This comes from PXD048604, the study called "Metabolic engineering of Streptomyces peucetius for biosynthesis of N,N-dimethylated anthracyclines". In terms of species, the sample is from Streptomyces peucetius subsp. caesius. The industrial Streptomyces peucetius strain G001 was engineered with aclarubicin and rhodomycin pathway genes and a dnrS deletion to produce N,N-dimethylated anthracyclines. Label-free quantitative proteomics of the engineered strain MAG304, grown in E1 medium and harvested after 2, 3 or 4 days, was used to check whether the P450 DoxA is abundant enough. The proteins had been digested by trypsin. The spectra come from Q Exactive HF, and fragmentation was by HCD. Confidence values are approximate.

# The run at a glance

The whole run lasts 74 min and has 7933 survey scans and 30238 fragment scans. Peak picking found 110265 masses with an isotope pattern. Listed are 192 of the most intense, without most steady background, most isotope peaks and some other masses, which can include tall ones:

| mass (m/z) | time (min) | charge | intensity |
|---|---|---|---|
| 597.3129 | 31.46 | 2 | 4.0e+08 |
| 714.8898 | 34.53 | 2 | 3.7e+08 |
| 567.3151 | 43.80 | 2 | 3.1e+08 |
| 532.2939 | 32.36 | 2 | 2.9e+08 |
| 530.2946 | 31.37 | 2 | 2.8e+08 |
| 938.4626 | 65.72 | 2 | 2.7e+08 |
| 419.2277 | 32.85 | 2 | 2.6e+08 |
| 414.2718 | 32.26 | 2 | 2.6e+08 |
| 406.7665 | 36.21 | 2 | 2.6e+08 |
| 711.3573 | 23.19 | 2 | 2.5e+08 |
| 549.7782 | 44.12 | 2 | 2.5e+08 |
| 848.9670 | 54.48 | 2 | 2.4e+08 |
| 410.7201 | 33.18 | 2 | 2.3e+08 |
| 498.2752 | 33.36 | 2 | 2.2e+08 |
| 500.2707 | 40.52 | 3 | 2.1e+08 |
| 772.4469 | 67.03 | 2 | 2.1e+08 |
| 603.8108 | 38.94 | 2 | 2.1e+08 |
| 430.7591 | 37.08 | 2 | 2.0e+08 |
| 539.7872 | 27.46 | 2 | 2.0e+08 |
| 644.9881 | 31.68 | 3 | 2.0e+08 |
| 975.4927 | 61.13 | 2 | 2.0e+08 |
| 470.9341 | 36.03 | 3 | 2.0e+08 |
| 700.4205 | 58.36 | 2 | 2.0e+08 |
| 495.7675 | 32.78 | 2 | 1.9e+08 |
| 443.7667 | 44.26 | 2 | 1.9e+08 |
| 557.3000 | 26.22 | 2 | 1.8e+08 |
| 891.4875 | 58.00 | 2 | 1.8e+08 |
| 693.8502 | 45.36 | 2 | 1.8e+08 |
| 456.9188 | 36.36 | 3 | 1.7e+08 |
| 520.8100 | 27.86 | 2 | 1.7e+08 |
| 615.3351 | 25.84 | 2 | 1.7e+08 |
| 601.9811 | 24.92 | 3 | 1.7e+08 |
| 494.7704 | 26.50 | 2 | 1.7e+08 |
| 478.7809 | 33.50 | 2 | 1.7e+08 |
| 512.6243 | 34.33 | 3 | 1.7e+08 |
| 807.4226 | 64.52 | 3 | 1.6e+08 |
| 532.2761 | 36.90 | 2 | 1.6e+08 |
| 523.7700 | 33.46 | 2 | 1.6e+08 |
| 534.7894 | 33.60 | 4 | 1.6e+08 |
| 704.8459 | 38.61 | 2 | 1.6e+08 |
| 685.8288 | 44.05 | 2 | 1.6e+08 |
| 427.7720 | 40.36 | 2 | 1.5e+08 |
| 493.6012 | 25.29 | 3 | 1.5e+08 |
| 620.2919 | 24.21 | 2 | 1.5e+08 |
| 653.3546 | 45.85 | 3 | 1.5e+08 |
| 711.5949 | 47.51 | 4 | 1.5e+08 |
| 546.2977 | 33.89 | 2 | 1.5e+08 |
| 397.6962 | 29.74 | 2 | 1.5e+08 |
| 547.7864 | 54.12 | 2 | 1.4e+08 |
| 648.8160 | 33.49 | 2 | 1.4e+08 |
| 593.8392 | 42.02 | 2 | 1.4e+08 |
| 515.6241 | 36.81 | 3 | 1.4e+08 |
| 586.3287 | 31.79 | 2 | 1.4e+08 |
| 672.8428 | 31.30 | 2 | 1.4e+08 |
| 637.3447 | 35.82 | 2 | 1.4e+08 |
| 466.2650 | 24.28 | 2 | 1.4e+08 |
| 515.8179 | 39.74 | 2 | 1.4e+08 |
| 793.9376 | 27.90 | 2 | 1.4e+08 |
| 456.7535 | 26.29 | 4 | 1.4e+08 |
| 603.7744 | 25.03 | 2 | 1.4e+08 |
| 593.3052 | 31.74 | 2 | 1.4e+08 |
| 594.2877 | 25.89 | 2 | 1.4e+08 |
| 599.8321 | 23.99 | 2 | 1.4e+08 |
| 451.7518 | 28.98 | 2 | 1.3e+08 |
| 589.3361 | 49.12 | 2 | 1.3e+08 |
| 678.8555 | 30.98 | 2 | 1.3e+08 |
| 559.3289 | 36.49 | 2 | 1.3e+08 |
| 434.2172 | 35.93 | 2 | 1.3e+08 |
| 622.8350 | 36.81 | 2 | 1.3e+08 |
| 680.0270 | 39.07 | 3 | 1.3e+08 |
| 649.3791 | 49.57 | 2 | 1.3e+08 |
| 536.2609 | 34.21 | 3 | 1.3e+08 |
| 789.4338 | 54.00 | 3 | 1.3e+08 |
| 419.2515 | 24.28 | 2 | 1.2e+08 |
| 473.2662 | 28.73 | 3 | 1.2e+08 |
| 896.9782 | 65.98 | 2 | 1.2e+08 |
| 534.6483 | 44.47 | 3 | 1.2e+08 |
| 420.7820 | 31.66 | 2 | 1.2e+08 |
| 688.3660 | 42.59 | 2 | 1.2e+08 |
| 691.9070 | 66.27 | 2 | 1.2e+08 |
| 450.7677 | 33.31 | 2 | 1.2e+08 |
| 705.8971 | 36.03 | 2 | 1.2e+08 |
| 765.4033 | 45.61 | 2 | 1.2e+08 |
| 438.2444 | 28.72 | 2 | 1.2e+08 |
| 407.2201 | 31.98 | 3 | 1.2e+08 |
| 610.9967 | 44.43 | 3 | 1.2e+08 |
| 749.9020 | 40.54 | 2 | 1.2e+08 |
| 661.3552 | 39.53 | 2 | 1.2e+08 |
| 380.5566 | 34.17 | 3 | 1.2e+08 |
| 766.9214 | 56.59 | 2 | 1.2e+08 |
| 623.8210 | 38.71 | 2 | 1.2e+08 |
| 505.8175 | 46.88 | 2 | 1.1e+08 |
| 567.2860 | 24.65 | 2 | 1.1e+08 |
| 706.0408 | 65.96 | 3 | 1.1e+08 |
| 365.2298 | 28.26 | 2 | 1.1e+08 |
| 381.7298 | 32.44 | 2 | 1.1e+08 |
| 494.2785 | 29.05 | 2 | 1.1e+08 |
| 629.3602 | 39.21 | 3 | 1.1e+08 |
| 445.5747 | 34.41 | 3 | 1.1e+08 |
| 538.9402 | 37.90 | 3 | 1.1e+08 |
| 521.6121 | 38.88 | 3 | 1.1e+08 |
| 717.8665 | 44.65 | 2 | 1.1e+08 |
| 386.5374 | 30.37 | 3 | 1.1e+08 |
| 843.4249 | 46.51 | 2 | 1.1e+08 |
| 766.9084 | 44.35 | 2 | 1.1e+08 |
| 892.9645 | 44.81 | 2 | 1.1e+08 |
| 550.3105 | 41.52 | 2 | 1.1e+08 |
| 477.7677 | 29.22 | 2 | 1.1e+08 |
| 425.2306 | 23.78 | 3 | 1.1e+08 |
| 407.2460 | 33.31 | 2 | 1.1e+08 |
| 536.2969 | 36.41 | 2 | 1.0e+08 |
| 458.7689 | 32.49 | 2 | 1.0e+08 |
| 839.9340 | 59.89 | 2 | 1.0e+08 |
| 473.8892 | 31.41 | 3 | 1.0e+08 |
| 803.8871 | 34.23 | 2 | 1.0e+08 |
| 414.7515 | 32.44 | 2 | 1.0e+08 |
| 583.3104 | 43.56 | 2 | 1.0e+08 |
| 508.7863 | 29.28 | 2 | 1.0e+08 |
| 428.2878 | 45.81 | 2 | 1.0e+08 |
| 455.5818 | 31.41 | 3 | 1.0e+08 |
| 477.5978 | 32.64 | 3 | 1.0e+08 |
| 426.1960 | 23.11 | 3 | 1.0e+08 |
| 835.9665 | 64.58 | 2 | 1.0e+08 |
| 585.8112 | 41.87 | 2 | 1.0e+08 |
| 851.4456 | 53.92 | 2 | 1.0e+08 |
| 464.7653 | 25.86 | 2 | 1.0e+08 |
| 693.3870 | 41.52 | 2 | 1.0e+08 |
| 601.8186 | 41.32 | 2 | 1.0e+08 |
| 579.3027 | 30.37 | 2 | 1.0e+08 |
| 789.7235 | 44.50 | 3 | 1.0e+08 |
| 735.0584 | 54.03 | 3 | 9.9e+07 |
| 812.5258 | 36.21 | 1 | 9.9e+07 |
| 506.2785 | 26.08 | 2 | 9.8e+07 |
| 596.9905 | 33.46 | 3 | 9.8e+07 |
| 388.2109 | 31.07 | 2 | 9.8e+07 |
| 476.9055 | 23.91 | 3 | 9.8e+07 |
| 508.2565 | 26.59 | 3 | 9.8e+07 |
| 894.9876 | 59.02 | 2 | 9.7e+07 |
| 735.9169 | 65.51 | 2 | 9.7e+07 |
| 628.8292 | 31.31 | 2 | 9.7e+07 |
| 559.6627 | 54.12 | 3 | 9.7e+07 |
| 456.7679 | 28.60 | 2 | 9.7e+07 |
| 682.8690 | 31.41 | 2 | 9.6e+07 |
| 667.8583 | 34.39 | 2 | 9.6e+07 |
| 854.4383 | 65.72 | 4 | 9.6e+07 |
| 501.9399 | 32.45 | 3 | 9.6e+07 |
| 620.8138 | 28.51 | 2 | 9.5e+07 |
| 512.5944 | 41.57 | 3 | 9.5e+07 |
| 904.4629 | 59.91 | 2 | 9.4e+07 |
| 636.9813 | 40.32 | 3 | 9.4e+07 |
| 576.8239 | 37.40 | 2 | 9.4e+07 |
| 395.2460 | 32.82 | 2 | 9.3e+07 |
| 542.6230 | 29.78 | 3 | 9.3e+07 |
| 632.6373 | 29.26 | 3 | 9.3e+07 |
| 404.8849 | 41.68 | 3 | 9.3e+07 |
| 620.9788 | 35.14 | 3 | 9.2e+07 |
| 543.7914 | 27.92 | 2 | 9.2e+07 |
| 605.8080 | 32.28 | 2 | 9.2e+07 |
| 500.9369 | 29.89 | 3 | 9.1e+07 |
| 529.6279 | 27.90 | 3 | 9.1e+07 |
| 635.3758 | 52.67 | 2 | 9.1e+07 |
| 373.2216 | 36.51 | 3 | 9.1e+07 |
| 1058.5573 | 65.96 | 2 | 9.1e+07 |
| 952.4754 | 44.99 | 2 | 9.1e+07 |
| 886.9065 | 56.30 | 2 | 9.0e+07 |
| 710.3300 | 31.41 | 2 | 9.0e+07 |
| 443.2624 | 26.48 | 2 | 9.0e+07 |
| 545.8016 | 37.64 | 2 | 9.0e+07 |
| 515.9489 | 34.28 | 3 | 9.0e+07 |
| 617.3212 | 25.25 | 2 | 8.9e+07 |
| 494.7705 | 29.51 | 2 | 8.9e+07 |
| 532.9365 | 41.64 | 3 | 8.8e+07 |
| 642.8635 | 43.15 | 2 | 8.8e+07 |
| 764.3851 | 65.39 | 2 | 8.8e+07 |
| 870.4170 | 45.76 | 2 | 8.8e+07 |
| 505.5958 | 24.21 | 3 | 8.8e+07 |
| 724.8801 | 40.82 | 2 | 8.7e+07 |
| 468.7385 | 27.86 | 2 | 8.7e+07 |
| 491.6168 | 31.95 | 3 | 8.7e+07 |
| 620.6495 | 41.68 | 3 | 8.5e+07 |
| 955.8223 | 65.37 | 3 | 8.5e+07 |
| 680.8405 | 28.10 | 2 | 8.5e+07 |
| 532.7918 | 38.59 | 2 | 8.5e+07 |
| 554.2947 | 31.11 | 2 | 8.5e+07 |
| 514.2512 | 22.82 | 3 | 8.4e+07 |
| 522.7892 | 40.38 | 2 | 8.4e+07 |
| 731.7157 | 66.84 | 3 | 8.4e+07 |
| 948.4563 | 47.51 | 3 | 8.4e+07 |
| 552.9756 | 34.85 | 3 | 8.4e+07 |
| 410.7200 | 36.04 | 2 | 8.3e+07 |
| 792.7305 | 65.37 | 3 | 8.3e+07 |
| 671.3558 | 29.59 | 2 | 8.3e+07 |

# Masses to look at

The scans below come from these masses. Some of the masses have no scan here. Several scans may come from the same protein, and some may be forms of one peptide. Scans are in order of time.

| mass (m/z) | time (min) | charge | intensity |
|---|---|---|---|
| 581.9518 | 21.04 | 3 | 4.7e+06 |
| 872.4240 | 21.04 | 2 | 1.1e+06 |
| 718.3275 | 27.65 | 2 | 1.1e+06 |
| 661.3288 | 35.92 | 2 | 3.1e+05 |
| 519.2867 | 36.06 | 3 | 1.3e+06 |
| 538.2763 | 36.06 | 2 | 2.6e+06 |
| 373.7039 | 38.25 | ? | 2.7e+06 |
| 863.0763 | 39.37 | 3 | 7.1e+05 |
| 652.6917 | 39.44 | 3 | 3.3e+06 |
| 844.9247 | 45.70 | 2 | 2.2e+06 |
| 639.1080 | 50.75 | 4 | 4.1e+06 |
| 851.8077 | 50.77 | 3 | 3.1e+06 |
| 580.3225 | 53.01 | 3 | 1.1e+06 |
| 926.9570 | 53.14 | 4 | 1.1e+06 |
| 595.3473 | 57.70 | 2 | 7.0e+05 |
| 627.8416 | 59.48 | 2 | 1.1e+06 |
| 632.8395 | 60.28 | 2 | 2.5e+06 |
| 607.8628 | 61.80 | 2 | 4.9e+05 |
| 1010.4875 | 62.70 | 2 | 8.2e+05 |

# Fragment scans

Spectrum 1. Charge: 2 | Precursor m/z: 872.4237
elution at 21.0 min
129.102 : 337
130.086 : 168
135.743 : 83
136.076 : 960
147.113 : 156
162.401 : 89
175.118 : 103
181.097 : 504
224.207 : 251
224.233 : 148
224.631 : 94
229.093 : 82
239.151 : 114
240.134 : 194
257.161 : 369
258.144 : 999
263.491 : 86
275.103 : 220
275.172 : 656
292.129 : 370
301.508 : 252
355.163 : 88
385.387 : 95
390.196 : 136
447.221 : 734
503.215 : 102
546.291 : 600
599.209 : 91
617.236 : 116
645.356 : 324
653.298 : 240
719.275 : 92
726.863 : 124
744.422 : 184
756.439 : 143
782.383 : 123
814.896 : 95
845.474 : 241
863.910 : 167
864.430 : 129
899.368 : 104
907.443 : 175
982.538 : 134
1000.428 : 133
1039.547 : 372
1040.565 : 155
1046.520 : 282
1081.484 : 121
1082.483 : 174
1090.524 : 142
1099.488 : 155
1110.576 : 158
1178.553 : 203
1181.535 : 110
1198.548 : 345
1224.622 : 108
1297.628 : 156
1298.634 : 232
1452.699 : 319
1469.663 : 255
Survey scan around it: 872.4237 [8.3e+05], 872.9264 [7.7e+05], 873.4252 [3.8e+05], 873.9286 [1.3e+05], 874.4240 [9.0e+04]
Best match: YQGGNNAGHTVVVGDQK
Confidence in the match: 99%
Not ruled out: none
Protein: Adenylosuccinate synthetase (purA, A0ABY6IC84)
Annotated peaks:
129.10 → y(1)-H2O
130.09 → y(1)-NH3
136.08 → immonium Y
147.11 → y(1)
229.09 → internal NN
257.16 → y(2)-H2O
258.14 → y(2)-NH3
275.10 → b(2)-NH3
275.17 → y(2)
292.13 → b(2)
390.20 → y(3)
447.22 → y(4)
546.29 → y(5)
617.24 → b(6)-NH3
645.36 → y(6)
726.86 → y(15) 2+
744.42 → y(7)
782.38 → y(16)-NH3 2+
845.47 → y(8)
863.91 → precursor-NH3 2+
899.37 → b(9)
982.54 → y(9)
1000.43 → b(10)
1039.55 → y(10)
1081.48 → b(11)-H2O
1082.48 → b(11)-NH3
1099.49 → b(11)
1110.58 → y(11)
1181.54 → b(12)-NH3
1198.55 → b(12)
1224.62 → y(12)
1297.63 → b(13)
1298.63 → b(13) M+1
1452.70 → y(15)
1469.66 → b(15)

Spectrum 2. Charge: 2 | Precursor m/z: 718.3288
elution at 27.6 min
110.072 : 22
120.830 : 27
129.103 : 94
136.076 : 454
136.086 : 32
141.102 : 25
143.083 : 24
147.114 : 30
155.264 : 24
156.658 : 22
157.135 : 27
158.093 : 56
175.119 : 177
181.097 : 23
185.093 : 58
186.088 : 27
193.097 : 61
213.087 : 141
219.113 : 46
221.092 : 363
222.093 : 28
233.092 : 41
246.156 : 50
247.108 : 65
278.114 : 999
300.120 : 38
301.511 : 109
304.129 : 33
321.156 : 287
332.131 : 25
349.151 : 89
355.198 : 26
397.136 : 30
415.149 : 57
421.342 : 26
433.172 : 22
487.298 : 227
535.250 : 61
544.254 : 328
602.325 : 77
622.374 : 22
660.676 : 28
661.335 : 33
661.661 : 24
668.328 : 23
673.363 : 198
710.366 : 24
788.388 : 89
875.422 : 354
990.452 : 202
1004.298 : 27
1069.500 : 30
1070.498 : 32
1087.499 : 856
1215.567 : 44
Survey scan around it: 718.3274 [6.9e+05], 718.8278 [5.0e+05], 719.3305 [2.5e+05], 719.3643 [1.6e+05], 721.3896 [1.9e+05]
Best match: YGGAPDSDADQLAR
Confidence in the match: 99%
Not ruled out: none
Annotated peaks:
136.08 → immonium Y
158.09 → y(1)-NH3
175.12 → y(1)
185.09 → internal PD-CO
186.09 → internal GGA
193.10 → a(2)
213.09 → internal PD
221.09 → b(2)
222.09 → b(2) M+1
246.16 → y(2)
278.11 → b(3)
300.12 → internal PDS
321.16 → a(4)
349.15 → b(4)
415.15 → internal PDSD
487.30 → y(4)
535.25 → y(10)-H2O 2+
544.25 → y(10) 2+
602.33 → y(5)
673.36 → y(6)
788.39 → y(7)
875.42 → y(8)
990.45 → y(9)
1069.50 → y(10)-H2O
1070.50 → y(10)-H2O M+1
1087.50 → y(10)
1215.57 → y(12)

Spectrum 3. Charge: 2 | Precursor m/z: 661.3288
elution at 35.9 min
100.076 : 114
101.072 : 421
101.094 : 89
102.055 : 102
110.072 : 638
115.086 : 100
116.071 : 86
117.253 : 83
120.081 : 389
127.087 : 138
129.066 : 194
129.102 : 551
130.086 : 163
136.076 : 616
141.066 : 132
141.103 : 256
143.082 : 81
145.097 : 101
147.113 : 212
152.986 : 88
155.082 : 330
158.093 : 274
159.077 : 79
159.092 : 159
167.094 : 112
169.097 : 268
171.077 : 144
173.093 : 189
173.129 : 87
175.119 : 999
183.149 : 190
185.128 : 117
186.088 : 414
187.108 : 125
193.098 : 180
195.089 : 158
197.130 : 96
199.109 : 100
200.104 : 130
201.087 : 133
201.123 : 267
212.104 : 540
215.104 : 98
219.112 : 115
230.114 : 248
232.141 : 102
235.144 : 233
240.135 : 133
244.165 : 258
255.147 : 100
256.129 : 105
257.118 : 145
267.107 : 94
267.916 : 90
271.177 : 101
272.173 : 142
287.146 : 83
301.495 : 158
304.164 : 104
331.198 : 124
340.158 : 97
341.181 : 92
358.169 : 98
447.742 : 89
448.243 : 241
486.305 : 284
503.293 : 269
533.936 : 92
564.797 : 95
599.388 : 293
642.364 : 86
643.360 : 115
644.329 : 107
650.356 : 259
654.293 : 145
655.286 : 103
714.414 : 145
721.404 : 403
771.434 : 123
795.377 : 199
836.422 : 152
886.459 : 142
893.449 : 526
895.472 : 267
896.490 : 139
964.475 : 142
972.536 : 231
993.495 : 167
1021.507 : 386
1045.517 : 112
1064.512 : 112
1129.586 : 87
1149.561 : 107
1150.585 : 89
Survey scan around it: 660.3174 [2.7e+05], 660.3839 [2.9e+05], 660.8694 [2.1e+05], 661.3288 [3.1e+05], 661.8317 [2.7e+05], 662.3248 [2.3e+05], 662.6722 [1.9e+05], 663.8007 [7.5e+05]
Best match: ATGAGAGDAFGSALR
Confidence in the match: 99%
Not ruled out: none
Annotated peaks:
120.08 → immonium F
145.10 → a(2)
155.08 → b(2)-H2O
158.09 → y(1)-NH3
173.09 → b(2)
175.12 → y(1)
186.09 → internal GAG
200.10 → internal AGA
212.10 → b(3)-H2O
230.11 → b(3)
271.18 → y(2)-NH3
340.16 → b(5)-H2O
358.17 → b(5)
503.29 → y(5)
650.36 → y(6)
654.29 → b(9)-H2O
721.40 → y(7)
836.42 → y(8)
893.45 → y(9)
964.48 → y(10)
1021.51 → y(11)
1149.56 → y(13)

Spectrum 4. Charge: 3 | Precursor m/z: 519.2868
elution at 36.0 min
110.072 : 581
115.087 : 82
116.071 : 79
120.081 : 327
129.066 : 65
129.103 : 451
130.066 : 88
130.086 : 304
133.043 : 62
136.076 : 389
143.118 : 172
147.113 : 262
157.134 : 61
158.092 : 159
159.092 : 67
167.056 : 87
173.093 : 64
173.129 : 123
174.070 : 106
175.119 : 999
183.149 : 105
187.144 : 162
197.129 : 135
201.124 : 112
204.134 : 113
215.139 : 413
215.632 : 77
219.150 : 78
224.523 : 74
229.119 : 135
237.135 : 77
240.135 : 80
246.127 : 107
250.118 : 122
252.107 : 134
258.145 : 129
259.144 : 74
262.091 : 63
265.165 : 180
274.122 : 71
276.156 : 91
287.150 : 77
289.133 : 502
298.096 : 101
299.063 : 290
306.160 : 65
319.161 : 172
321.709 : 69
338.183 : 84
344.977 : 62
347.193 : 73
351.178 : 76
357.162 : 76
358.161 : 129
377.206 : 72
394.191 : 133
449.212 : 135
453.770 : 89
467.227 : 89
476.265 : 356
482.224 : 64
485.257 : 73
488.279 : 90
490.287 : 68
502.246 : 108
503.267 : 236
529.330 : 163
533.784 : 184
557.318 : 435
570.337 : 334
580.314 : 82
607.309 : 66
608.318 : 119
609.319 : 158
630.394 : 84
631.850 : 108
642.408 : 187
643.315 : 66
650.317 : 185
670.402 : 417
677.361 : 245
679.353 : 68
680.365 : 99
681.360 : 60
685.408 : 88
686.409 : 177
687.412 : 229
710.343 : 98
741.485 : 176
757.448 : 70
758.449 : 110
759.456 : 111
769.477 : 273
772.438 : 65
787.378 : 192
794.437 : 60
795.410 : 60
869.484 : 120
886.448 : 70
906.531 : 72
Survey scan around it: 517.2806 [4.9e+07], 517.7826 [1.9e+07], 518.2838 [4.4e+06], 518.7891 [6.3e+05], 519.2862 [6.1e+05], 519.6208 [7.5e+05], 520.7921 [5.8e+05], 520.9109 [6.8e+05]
Best match: FRGPVIVHC(+57.02)LTEK
Confidence in the match: 99%
Not ruled out: none
Annotated peaks:
110.07 → immonium H
120.08 → immonium F
129.10 → y(1)-H2O
130.07 → y(2)-NH3 2+
130.09 → y(1)-NH3
133.04 → immonium C(cam)
147.11 → y(1)
237.14 → y(4)-NH3 2+
258.15 → y(2)-H2O
276.16 → y(2)
287.15 → b(2)-NH3
377.21 → y(3)
394.19 → y(6) 2+
453.77 → b(8) 2+
490.29 → y(4)
533.78 → b(9) 2+
557.32 → b(5)
631.85 → b(11)-H2O 2+
642.41 → a(6)
650.32 → y(5)
670.40 → b(6)
769.48 → b(7)
787.38 → y(6)
886.45 → y(7)
906.53 → b(8)

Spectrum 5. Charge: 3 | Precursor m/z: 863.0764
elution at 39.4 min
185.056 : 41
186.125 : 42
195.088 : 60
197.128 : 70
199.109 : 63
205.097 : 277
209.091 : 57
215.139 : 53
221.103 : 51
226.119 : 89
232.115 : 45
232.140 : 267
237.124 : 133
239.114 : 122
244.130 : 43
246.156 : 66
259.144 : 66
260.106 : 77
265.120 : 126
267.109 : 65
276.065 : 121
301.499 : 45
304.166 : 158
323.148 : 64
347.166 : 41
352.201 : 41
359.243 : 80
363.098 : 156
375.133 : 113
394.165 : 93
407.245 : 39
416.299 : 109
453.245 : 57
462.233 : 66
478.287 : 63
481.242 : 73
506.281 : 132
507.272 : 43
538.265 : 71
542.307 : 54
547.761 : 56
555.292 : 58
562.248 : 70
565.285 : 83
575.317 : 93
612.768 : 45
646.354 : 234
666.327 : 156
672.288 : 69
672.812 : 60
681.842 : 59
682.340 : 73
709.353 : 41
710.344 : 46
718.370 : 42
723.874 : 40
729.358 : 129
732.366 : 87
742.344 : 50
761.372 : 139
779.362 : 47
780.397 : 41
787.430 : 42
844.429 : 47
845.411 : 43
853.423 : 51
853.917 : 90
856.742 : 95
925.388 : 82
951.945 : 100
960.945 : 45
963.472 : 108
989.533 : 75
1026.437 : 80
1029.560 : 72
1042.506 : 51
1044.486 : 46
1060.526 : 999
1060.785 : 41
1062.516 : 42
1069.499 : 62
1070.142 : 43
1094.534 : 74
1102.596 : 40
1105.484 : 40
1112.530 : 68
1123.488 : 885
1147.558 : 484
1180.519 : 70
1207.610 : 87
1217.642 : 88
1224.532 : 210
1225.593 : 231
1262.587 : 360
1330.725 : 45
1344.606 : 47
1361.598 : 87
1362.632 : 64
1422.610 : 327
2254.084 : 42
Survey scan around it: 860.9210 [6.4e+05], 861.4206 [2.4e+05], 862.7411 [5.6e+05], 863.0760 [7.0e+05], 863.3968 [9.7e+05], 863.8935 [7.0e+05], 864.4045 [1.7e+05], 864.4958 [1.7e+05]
Best match: LTEHGQPTFTLHTPTGC(+57.02)SDVTMR with an M+1 precursor
Confidence in the match: 99%
Not ruled out: none
Protein: UDP-N-acetylmuramoyl-tripeptide--D-alanyl-D-alanine ligase (murF, A0ABY6I6N1)
Annotated peaks:
197.13 → b(2)-H2O
215.14 → b(2)
232.12 → b(4)-H2O 2+
323.15 → internal HGQ
352.20 → internal TLH
363.10 → internal C(+57.02)SD
453.25 → a(4)
481.24 → b(4)
506.28 → y(4)
538.27 → b(5)
547.76 → b(10)-H2O 2+
562.25 → y(10) 2+
612.77 → y(11) 2+
666.33 → b(6)
672.29 → y(12)-H2O 2+
681.84 → b(12) 2+
682.34 → b(12) 2+ M+1
732.37 → b(13) 2+
779.36 → y(14)-H2O 2+
856.74 → precursor-H2O 3+
925.39 → y(8)
951.95 → y(17)-H2O 2+
960.95 → y(17) 2+
1026.44 → y(9)
1044.49 → y(19)-H2O 2+
1094.53 → b(10)-H2O
1105.48 → y(10)-H2O
1112.53 → b(10)
1123.49 → y(10)
1207.61 → b(11)-H2O
1224.53 → y(11)
1361.60 → y(12)

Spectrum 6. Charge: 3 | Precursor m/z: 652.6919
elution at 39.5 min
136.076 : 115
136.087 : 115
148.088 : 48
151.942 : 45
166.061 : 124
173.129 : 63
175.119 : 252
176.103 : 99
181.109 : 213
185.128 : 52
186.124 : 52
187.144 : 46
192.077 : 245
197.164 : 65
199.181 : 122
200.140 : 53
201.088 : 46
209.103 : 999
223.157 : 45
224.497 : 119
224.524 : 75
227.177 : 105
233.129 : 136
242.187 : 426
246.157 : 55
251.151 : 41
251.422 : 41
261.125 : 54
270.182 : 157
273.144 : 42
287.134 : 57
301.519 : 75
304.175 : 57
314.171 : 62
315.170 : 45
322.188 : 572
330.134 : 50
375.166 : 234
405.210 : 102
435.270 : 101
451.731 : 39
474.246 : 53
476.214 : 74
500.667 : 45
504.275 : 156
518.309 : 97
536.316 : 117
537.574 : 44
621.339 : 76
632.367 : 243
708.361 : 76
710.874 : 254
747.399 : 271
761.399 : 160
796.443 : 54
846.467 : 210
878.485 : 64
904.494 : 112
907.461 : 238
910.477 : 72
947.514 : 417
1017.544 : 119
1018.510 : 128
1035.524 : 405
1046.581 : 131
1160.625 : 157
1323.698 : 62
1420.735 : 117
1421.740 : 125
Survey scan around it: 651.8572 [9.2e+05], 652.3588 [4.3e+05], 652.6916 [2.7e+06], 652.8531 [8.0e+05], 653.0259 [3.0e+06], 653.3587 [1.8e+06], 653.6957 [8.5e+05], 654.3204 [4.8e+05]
Best match: AHLITPYNVTVDKVTER
Confidence in the match: 70%
Not ruled out: AHIITPYNVTVDKVTER (confidence 30%)
Leucine and isoleucine cannot be told apart here.
Protein: Adenylosuccinate synthetase (purA, A0ABY6IC84)
Annotated peaks, taking the likeliest candidate:
136.08 → immonium Y
175.12 → y(1)
181.11 → a(2)
199.18 → internal LI-CO
209.10 → b(2)
223.16 → internal HL-CO
227.18 → internal LI
233.13 → internal PY-CO
251.15 → internal HL
261.13 → internal PY
287.13 → y(2)-NH3
304.18 → b(3)-H2O
322.19 → b(3)
375.17 → internal PYN
405.21 → y(3)
435.27 → b(4)
476.21 → internal TPYN
504.28 → y(4)
518.31 → b(5)-H2O
536.32 → b(5)
632.37 → y(5)
710.87 → y(12) 2+
747.40 → y(6)
761.40 → y(13) 2+
796.44 → b(7)
846.47 → y(7)
910.48 → b(8)
947.51 → y(8)
1046.58 → y(9)
1160.63 → y(10)
1323.70 → y(11)
1420.74 → y(12)
1421.74 → y(12) M+1

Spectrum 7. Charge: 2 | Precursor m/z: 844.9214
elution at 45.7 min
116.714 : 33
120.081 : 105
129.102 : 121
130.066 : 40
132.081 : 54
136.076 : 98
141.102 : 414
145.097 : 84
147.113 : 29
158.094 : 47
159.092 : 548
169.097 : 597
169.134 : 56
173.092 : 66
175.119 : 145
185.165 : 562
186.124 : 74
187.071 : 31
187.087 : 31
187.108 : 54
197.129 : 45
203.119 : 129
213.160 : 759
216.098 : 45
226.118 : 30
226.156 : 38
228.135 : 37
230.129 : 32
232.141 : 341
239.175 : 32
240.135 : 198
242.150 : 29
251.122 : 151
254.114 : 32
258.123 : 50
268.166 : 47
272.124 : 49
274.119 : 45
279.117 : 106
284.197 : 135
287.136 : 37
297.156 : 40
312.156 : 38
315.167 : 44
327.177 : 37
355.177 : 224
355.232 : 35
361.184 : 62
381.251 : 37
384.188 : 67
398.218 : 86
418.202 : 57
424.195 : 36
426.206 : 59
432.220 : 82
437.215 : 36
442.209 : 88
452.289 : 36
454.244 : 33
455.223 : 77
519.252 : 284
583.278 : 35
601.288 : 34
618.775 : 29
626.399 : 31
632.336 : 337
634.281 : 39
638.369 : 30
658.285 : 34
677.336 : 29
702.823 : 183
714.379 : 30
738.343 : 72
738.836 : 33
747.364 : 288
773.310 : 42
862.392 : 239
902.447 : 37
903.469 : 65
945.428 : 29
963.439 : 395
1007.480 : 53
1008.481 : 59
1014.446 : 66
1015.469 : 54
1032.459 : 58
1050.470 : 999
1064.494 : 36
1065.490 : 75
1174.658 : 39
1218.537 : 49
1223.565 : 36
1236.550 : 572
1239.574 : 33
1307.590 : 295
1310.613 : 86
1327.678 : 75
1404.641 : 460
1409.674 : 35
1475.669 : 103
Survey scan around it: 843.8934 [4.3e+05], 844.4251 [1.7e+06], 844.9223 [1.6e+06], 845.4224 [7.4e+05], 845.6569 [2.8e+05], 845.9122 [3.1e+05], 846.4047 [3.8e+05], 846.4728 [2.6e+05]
Best match: no peptide assigned

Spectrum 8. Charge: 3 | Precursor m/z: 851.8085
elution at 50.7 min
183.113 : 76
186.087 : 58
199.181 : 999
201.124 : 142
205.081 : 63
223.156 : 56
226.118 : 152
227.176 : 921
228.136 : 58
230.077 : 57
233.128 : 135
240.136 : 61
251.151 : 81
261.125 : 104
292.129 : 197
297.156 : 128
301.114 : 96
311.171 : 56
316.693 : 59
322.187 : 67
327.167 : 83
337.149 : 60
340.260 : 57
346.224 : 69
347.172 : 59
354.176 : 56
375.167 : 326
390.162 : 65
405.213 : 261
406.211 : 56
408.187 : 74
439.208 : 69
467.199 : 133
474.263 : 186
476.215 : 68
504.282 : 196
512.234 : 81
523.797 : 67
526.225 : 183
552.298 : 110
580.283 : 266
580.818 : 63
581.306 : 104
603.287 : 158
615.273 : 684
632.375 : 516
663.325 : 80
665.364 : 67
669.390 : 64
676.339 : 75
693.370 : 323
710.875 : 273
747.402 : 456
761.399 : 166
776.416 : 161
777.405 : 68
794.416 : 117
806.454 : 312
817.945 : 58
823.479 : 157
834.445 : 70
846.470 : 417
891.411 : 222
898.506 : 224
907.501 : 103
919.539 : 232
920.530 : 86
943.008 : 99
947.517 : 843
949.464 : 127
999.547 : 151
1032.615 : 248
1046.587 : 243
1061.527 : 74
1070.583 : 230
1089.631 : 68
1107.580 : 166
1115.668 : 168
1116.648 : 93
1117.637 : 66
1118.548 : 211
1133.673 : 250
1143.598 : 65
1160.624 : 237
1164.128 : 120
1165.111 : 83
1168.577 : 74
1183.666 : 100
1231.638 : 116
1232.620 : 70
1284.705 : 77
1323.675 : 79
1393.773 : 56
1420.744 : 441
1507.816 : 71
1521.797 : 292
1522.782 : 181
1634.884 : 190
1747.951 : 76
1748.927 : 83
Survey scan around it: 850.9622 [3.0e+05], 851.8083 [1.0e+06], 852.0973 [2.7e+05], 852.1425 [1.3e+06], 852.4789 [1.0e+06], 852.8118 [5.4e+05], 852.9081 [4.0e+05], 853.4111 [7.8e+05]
Best match: LLISGNAHLITPYNVTVDKVTER
Confidence in the match: 70%
Not ruled out: LLISGNAHIITPYNVTVDKVTER (confidence 25%)
Leucine and isoleucine cannot be told apart here.
Protein: Adenylosuccinate synthetase (purA, A0ABY6IC84)
Annotated peaks, taking the likeliest candidate:
183.11 → internal IS-H2O
186.09 → internal NA
199.18 → a(2)
201.12 → internal IS
223.16 → internal HL-CO
227.18 → b(2)
233.13 → internal PY-CO
251.15 → internal HL
261.13 → internal PY
316.69 → y(5) 2+
322.19 → internal AHL
340.26 → b(3)
375.17 → internal PYN
405.21 → y(3)
474.26 → y(8) 2+
476.22 → internal TPYN
504.28 → y(4)
523.80 → y(9) 2+
580.82 → y(10) 2+
632.38 → y(5)
669.39 → b(7)
710.88 → y(12) 2+
747.40 → y(6)
761.40 → y(13) 2+
776.42 → y(21) 3+
806.45 → b(8)
817.95 → y(14) 2+
846.47 → y(7)
919.54 → b(9)
943.01 → y(16) 2+
947.52 → y(8)
1032.62 → b(10)
1046.59 → y(9)
1107.58 → y(20) 2+
1115.67 → b(11)-H2O
1116.65 → b(11)-NH3
1133.67 → b(11)
1143.60 → y(10)-NH3
1160.62 → y(10)
1164.13 → y(21) 2+
1323.68 → y(11)
1393.77 → b(13)
1420.74 → y(12)
1507.82 → b(14)
1521.80 → y(13)
1634.88 → y(14)
1747.95 → y(15)

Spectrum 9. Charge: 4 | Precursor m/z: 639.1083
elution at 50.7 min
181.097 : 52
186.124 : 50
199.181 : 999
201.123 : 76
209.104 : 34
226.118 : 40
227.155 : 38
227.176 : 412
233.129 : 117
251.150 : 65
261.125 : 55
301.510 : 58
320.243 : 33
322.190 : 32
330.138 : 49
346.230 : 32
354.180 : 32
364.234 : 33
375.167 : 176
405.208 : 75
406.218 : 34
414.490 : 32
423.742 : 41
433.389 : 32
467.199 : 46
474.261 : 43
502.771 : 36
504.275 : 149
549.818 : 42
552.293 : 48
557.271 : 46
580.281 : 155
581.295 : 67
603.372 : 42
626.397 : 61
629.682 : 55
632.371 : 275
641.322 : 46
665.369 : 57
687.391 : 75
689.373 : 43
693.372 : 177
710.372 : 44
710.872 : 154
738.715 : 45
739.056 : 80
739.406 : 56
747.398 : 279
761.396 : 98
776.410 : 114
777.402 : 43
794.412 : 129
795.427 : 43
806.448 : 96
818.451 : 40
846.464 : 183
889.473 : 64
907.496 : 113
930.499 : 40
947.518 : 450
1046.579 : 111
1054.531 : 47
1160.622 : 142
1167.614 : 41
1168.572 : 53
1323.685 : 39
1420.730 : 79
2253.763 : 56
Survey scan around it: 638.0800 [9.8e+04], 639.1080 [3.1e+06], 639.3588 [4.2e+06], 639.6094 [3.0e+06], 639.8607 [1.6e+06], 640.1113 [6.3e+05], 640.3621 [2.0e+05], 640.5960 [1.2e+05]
Best match: LLISGNAHLITPYNVTVDKVTER
Confidence in the match: 70%
Not ruled out: LLISGNAHIITPYNVTVDKVTER (confidence 25%)
Leucine and isoleucine cannot be told apart here.
Protein: Adenylosuccinate synthetase (purA, A0ABY6IC84)
Annotated peaks, taking the likeliest candidate:
199.18 → a(2)
201.12 → internal IS
209.10 → internal AH
227.18 → b(2)
233.13 → internal PY-CO
251.15 → internal HL
261.13 → internal PY
330.14 → internal SGNA
364.23 → internal HLI
375.17 → internal PYN
405.21 → y(3)
423.74 → y(7) 2+
474.26 → y(8) 2+
504.28 → y(4)
632.37 → y(5)
710.87 → y(12) 2+
738.72 → y(20) 3+
747.40 → y(6)
761.40 → y(13) 2+
776.41 → y(21) 3+
795.43 → b(15)-NH3 2+
806.45 → b(8)
846.46 → y(7)
930.50 → y(8)-NH3
947.52 → y(8)
1046.58 → y(9)
1160.62 → y(10)
1323.69 → y(11)
1420.73 → y(12)

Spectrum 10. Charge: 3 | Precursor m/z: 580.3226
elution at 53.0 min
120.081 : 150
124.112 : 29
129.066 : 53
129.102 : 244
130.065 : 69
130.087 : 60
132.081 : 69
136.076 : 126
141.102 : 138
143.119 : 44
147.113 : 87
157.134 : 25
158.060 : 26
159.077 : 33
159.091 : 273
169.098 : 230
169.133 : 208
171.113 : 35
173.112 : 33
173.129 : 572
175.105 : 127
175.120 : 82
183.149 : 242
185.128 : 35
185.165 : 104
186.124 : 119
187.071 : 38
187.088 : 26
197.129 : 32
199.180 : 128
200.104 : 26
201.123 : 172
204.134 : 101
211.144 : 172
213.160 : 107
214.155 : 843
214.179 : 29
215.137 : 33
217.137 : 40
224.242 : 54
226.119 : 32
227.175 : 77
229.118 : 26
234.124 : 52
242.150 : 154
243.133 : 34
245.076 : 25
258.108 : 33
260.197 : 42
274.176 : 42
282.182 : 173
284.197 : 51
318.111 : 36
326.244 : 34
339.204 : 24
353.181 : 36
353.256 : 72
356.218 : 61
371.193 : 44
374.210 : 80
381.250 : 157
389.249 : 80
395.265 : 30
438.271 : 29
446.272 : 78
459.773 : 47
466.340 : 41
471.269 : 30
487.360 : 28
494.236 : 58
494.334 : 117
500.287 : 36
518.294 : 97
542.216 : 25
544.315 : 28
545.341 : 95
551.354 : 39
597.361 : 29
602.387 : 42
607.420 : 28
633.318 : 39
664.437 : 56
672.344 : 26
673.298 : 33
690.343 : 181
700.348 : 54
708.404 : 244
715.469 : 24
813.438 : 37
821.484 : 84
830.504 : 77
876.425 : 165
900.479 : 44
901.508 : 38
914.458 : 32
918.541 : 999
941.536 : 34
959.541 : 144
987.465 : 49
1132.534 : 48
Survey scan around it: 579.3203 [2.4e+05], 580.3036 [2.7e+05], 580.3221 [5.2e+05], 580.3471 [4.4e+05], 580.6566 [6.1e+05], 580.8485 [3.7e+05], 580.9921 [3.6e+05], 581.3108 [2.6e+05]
Best match: PALVLLGAQWGDEGKGK
Confidence in the match: 99%
Not ruled out: none
Protein: Adenylosuccinate synthetase (purA, A0ABY6IC84)
Annotated peaks:
129.10 → y(1)-H2O
130.09 → y(1)-NH3
141.10 → a(2)
147.11 → y(1)
159.09 → immonium W
169.10 → b(2)
186.12 → y(2)-H2O
204.13 → y(2)
242.15 → internal LGA
282.18 → b(3)
284.20 → internal ALV
326.24 → internal LVL
353.26 → a(4)
381.25 → b(4)
389.25 → y(4)
466.34 → a(5)
494.24 → y(9)-NH3 2+
494.33 → b(5)
500.29 → y(5)-H2O
518.29 → y(5)
607.42 → b(6)
633.32 → y(6)
664.44 → b(7)
690.34 → y(7)
876.43 → y(8)
987.47 → y(9)-NH3
1132.53 → y(11)

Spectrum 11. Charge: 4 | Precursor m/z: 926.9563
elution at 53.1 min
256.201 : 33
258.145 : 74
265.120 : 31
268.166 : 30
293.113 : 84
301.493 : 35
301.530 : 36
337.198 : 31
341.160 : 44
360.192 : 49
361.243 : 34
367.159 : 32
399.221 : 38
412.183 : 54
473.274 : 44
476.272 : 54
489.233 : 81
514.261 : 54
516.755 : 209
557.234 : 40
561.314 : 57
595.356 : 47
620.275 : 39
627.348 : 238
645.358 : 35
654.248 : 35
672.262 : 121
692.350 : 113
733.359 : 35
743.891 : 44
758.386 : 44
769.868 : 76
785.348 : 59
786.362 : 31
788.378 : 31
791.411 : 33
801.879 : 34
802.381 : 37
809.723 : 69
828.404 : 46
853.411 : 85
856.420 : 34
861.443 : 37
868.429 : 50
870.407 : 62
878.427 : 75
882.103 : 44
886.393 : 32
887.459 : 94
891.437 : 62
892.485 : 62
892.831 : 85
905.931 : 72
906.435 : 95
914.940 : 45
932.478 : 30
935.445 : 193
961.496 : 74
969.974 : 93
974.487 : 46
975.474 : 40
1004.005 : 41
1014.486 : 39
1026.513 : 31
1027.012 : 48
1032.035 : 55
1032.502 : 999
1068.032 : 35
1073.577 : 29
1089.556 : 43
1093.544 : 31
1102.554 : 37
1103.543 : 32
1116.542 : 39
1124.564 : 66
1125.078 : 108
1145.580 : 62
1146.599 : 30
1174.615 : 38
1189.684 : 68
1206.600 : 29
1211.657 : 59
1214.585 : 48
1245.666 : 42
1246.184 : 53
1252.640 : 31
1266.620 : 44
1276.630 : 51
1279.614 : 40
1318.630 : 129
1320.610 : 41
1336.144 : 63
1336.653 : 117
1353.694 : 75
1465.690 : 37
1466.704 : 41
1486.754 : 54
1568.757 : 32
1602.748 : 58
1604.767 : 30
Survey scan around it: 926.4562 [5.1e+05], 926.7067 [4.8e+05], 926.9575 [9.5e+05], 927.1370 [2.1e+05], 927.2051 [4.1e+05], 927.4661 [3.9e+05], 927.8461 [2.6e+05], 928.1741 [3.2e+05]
Best match: RVEELPYSQTDFHHAKPVYEMLPGWSEDITK with an M+2 precursor
Confidence in the match: 99%
Not ruled out: none
Protein: Adenylosuccinate synthetase (purA, A0ABY6IC84)
Annotated peaks:
265.12 → internal YE-CO
268.17 → internal LPG
293.11 → internal YE
337.20 → internal HAK
341.16 → internal PGW
360.19 → internal PVY
361.24 → y(3)
476.27 → y(4)
489.23 → internal PVYE
514.26 → b(4)
516.76 → y(9) 2+
557.23 → internal PGWSE
620.28 → internal PVYEM
627.35 → b(5)
672.26 → internal PGWSED
692.35 → y(6)
733.36 → b(12) 2+
801.88 → b(13) 2+
802.38 → b(13) 2+ M+1
809.72 → b(20) 3+
853.41 → b(21) 3+
870.41 → b(14) 2+
878.43 → y(7)
887.46 → b(7)
905.93 → b(15) 2+
906.44 → b(15) 2+ M+1
935.45 → y(8)
969.97 → b(16) 2+
974.49 → b(8)
1014.49 → y(9)-H2O
1032.50 → y(9)
1068.03 → b(18) 2+
1102.55 → b(9)
1145.58 → y(10)
1276.63 → y(11)
1279.61 → b(21) 2+
1318.63 → b(11)
1336.14 → b(22) 2+
1336.65 → b(22) 2+ M+1
1465.69 → b(12)
1466.70 → b(12) M+1
1568.76 → y(13)
1602.75 → b(13)

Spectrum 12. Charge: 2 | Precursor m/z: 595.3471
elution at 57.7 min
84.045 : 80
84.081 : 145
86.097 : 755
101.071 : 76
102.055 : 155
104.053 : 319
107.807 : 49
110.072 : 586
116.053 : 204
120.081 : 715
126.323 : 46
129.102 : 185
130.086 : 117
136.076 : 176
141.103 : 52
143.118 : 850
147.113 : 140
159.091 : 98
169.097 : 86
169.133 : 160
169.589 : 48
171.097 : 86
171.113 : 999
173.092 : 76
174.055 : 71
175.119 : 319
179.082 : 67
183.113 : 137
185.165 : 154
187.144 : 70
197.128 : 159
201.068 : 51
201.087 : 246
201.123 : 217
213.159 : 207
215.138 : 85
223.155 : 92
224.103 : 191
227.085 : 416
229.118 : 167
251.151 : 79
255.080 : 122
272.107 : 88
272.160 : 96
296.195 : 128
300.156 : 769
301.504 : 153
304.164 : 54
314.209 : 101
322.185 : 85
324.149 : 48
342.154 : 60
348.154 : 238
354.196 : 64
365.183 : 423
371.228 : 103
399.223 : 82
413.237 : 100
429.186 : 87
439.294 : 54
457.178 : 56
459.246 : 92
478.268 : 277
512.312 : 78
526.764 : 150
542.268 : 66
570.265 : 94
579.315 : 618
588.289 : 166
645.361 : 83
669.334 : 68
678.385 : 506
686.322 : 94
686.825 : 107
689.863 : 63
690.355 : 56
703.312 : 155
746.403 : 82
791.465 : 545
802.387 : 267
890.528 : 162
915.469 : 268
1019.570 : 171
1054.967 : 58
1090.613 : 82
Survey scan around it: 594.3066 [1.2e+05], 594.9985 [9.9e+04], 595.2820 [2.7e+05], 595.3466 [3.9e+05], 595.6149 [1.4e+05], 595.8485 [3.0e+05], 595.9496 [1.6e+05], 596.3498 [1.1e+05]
Best match: VAEVLVTLW(+31.99)K
Confidence in the match: 90%
Not ruled out: none
Annotated peaks:
84.05 → immonium E-H2O
84.08 → immonium K-NH3
86.10 → immonium L/I
102.06 → immonium E
129.10 → y(1)-H2O
130.09 → y(1)-NH3
143.12 → a(2)
147.11 → y(1)
159.09 → immonium W
171.11 → b(2)
173.09 → internal AE-CO
183.11 → internal VT-H2O
185.17 → internal VL-CO
187.14 → internal TL-CO
197.13 → internal TL-H2O
201.09 → internal AE
201.12 → internal VT
213.16 → internal VL
215.14 → internal TL
229.12 → internal EV
272.16 → a(3)
296.20 → internal LVT-H2O
300.16 → b(3)
314.21 → internal LVT
348.15 → y(2)-NH3
365.18 → y(2)
371.23 → a(4)
399.22 → b(4)
413.24 → internal AEVL
478.27 → y(3)
512.31 → b(5)
579.32 → y(4)
678.39 → y(5)
791.47 → y(6)
890.53 → y(7)
1019.57 → y(8)
1090.61 → y(9)

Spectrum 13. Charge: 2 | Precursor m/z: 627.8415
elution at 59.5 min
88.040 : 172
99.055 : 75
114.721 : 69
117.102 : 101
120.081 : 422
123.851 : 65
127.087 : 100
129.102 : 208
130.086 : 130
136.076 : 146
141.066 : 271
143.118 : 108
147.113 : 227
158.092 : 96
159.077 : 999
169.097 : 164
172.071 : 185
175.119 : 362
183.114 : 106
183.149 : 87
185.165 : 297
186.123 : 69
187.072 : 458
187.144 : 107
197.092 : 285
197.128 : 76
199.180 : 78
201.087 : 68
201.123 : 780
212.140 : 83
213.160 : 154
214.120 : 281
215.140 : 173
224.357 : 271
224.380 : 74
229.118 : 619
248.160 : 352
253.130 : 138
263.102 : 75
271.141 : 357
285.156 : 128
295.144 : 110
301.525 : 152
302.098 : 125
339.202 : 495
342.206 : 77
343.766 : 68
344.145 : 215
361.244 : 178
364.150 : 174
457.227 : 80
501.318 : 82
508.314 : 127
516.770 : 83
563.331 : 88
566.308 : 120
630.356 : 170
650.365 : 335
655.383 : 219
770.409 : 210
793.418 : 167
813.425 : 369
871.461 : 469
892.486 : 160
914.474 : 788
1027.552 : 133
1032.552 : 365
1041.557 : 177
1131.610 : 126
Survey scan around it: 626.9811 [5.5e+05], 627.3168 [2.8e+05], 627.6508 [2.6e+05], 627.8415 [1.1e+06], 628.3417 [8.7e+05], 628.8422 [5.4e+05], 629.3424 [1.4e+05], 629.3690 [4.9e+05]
Best match: VNGLTDFFLTK
Confidence in the match: 99%
Not ruled out: none
Protein: Adenylosuccinate synthetase (purA, A0ABY6IC84)
Annotated peaks:
88.04 → immonium D
120.08 → immonium F
129.10 → y(1)-H2O
130.09 → y(1)-NH3
147.11 → y(1)
186.12 → a(2)
197.09 → b(2)-NH3
214.12 → b(2)
248.16 → y(2)
253.13 → b(3)-H2O
271.14 → b(3)
285.16 → internal NGL
361.24 → y(3)
364.15 → internal TDF
508.31 → y(4)
655.38 → y(5)
770.41 → y(6)
871.46 → y(7)
1041.56 → y(9)

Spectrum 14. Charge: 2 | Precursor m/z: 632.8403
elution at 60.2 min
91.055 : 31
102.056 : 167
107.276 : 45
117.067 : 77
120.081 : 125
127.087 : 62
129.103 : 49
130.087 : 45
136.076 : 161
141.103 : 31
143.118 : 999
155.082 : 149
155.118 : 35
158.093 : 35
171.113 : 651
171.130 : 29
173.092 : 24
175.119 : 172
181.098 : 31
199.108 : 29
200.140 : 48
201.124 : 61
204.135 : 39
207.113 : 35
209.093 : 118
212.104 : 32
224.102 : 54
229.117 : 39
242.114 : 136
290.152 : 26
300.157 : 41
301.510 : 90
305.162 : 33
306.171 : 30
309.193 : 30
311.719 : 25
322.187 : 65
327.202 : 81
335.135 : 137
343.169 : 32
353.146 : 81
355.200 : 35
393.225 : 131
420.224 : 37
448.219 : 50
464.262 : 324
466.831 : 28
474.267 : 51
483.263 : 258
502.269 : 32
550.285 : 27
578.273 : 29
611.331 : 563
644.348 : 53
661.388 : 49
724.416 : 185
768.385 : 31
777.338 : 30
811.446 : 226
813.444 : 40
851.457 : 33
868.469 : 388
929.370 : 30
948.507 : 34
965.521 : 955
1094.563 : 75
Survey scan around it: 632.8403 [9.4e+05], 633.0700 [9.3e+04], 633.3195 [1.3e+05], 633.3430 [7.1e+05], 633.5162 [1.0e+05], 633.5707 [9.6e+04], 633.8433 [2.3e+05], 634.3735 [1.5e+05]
Best match: AVEPGSLFAAFR
Confidence in the match: 99%
Not ruled out: none
Protein: UDP-N-acetylmuramoyl-tripeptide--D-alanyl-D-alanine ligase (murF, A0ABY6I6N1)
Annotated peaks:
102.06 → immonium E
120.08 → immonium F
127.09 → internal PG-CO
143.12 → a(2)
155.08 → internal PG
158.09 → y(1)-NH3
171.11 → b(2)
175.12 → y(1)
201.12 → internal SL
224.10 → internal PGS-H2O
229.12 → internal VE
242.11 → internal PGS
290.15 → internal FAA
300.16 → b(3)
305.16 → y(2)-NH3
322.19 → y(2)
355.20 → internal PGSL
393.23 → y(3)
464.26 → y(4)
483.26 → y(9) 2+
502.27 → internal PGSLF
611.33 → y(5)
724.42 → y(6)
811.45 → y(7)
868.47 → y(8)
965.52 → y(9)
1094.56 → y(10)

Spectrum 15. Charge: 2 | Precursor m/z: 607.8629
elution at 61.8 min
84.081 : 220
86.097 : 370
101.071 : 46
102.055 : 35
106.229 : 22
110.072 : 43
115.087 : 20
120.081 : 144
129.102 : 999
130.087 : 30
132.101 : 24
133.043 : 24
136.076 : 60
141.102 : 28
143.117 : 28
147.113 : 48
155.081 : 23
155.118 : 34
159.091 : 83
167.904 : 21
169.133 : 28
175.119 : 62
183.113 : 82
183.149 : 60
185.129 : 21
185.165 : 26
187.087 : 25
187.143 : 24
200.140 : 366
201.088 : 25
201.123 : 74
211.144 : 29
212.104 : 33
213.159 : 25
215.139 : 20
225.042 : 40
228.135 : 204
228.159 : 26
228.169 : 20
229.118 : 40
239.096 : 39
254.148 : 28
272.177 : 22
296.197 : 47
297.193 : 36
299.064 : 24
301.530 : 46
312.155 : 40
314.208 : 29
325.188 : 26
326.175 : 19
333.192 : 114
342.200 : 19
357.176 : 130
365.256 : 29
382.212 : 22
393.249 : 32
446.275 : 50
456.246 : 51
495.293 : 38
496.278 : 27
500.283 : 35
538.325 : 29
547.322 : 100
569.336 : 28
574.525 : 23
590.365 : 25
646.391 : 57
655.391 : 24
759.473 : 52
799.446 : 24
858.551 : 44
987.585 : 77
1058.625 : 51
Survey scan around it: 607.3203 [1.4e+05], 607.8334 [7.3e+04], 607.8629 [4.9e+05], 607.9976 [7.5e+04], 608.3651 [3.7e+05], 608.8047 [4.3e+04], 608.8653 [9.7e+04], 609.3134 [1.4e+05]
Best match: (+57.02)-VAEVLVTLWK
Confidence in the match: 90%
Not ruled out: none
Annotated peaks:
84.08 → immonium K-NH3
86.10 → immonium L/I
102.06 → immonium E
129.10 → a(1)
130.09 → y(1)-NH3
147.11 → y(1)
159.09 → immonium W
183.11 → internal VT-H2O
185.17 → internal VL-CO
187.14 → internal TL-CO
200.14 → a(2)
201.09 → internal AE
201.12 → internal VT
213.16 → internal VL
215.14 → internal TL
228.14 → b(2)
229.12 → internal EV
296.20 → internal LVT-H2O
314.21 → internal LVT
333.19 → y(2)
342.20 → internal EVL
357.18 → b(3)
446.28 → y(3)
456.25 → b(4)
500.28 → internal VTLW
547.32 → y(4)
569.34 → b(5)
646.39 → y(5)
759.47 → y(6)
858.55 → y(7)
987.59 → y(8)
1058.63 → y(9)

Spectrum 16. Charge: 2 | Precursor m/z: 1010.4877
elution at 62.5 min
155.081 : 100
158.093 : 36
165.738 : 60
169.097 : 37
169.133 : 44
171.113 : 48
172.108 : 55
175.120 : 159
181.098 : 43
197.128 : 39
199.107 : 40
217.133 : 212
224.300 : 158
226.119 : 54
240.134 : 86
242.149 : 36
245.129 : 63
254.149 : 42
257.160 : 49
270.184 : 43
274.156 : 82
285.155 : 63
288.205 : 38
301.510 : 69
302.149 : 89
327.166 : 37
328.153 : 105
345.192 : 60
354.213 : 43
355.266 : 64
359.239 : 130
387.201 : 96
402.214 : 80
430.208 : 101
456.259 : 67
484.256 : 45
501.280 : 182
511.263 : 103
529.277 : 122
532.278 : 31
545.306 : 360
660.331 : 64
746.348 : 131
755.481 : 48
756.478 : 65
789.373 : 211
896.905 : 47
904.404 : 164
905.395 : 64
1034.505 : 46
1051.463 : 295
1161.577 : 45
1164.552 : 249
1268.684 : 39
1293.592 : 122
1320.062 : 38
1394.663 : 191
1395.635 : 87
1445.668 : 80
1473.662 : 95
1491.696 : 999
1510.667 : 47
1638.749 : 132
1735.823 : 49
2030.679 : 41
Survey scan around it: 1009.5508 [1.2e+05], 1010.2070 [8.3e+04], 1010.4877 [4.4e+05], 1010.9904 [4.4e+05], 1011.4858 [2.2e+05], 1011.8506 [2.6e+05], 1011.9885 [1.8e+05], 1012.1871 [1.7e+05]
Best match: VGAGPFPTELFDEDGEALR
Confidence in the match: 99%
Not ruled out: none
Protein: Adenylosuccinate synthetase (purA, A0ABY6IC84)
Annotated peaks:
155.08 → internal GP
158.09 → y(1)-NH3
171.11 → internal PT-CO
175.12 → y(1)
181.10 → internal PT-H2O
199.11 → internal PT
217.13 → internal PF-CO
226.12 → internal AGP
245.13 → internal PF
257.16 → a(4)
285.16 → b(4)
288.21 → y(2)
302.15 → internal GPF
359.24 → y(3)
501.28 → a(6)
511.26 → b(6)-H2O
529.28 → b(6)
545.31 → y(5)
660.33 → y(6)
746.35 → y(13) 2+
789.37 → y(7)
896.91 → y(16) 2+
904.40 → y(8)
1051.46 → y(9)
1164.55 → y(10)
1293.59 → y(11)
1394.66 → y(12)
1473.66 → y(13)-H2O
1491.70 → y(13)
1638.75 → y(14)
1735.82 → y(15)

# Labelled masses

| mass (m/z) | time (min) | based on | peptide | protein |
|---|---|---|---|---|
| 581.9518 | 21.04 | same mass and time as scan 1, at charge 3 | YQGGNNAGHTVVVGDQK | purA |
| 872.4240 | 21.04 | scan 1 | YQGGNNAGHTVVVGDQK | purA |
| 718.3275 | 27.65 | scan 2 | YGGAPDSDADQLAR | - |
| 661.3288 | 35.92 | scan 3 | ATGAGAGDAFGSALR | - |
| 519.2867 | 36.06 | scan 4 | FRGPVIVHC(+57.02)LTEK | - |
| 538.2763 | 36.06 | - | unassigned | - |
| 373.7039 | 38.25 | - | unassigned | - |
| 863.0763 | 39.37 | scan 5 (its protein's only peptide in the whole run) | LTEHGQPTFTLHTPTGC(+57.02)SDVTMR with an M+1 precursor | murF (rests on one peptide) |
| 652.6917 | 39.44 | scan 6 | AHLITPYNVTVDKVTER (I or L uncertain) | purA |
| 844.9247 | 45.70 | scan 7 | unassigned | - |
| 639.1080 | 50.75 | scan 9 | LLISGNAHLITPYNVTVDKVTER (I or L uncertain) | purA |
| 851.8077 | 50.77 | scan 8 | LLISGNAHLITPYNVTVDKVTER (I or L uncertain) | purA |
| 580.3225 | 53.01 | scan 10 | PALVLLGAQWGDEGKGK | purA |
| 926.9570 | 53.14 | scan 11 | RVEELPYSQTDFHHAKPVYEMLPGWSEDITK with an M+2 precursor | purA |
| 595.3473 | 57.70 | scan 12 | VAEVLVTLW(+31.99)K | - |
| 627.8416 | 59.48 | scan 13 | VNGLTDFFLTK | purA |
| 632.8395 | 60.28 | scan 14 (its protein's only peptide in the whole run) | AVEPGSLFAAFR | murF (rests on one peptide) |
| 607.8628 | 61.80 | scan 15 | (+57.02)-VAEVLVTLWK | - |
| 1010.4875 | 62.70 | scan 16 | VGAGPFPTELFDEDGEALR | purA |

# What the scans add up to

- Scans 1, 6, 8, 9, 10, 11, 13 and 16: 7 peptides of Adenylosuccinate synthetase (purA, A0ABY6IC84). These scans cover residues 2-18, 33-49, 96-118, 272-290, 320-330 and 352-382 of its 427 residues.
- Scans 5 and 14: 2 peptides of UDP-N-acetylmuramoyl-tripeptide--D-alanyl-D-alanine ligase (murF, A0ABY6I6N1). These scans cover residues 37-48 and 255-277 of its 472 residues.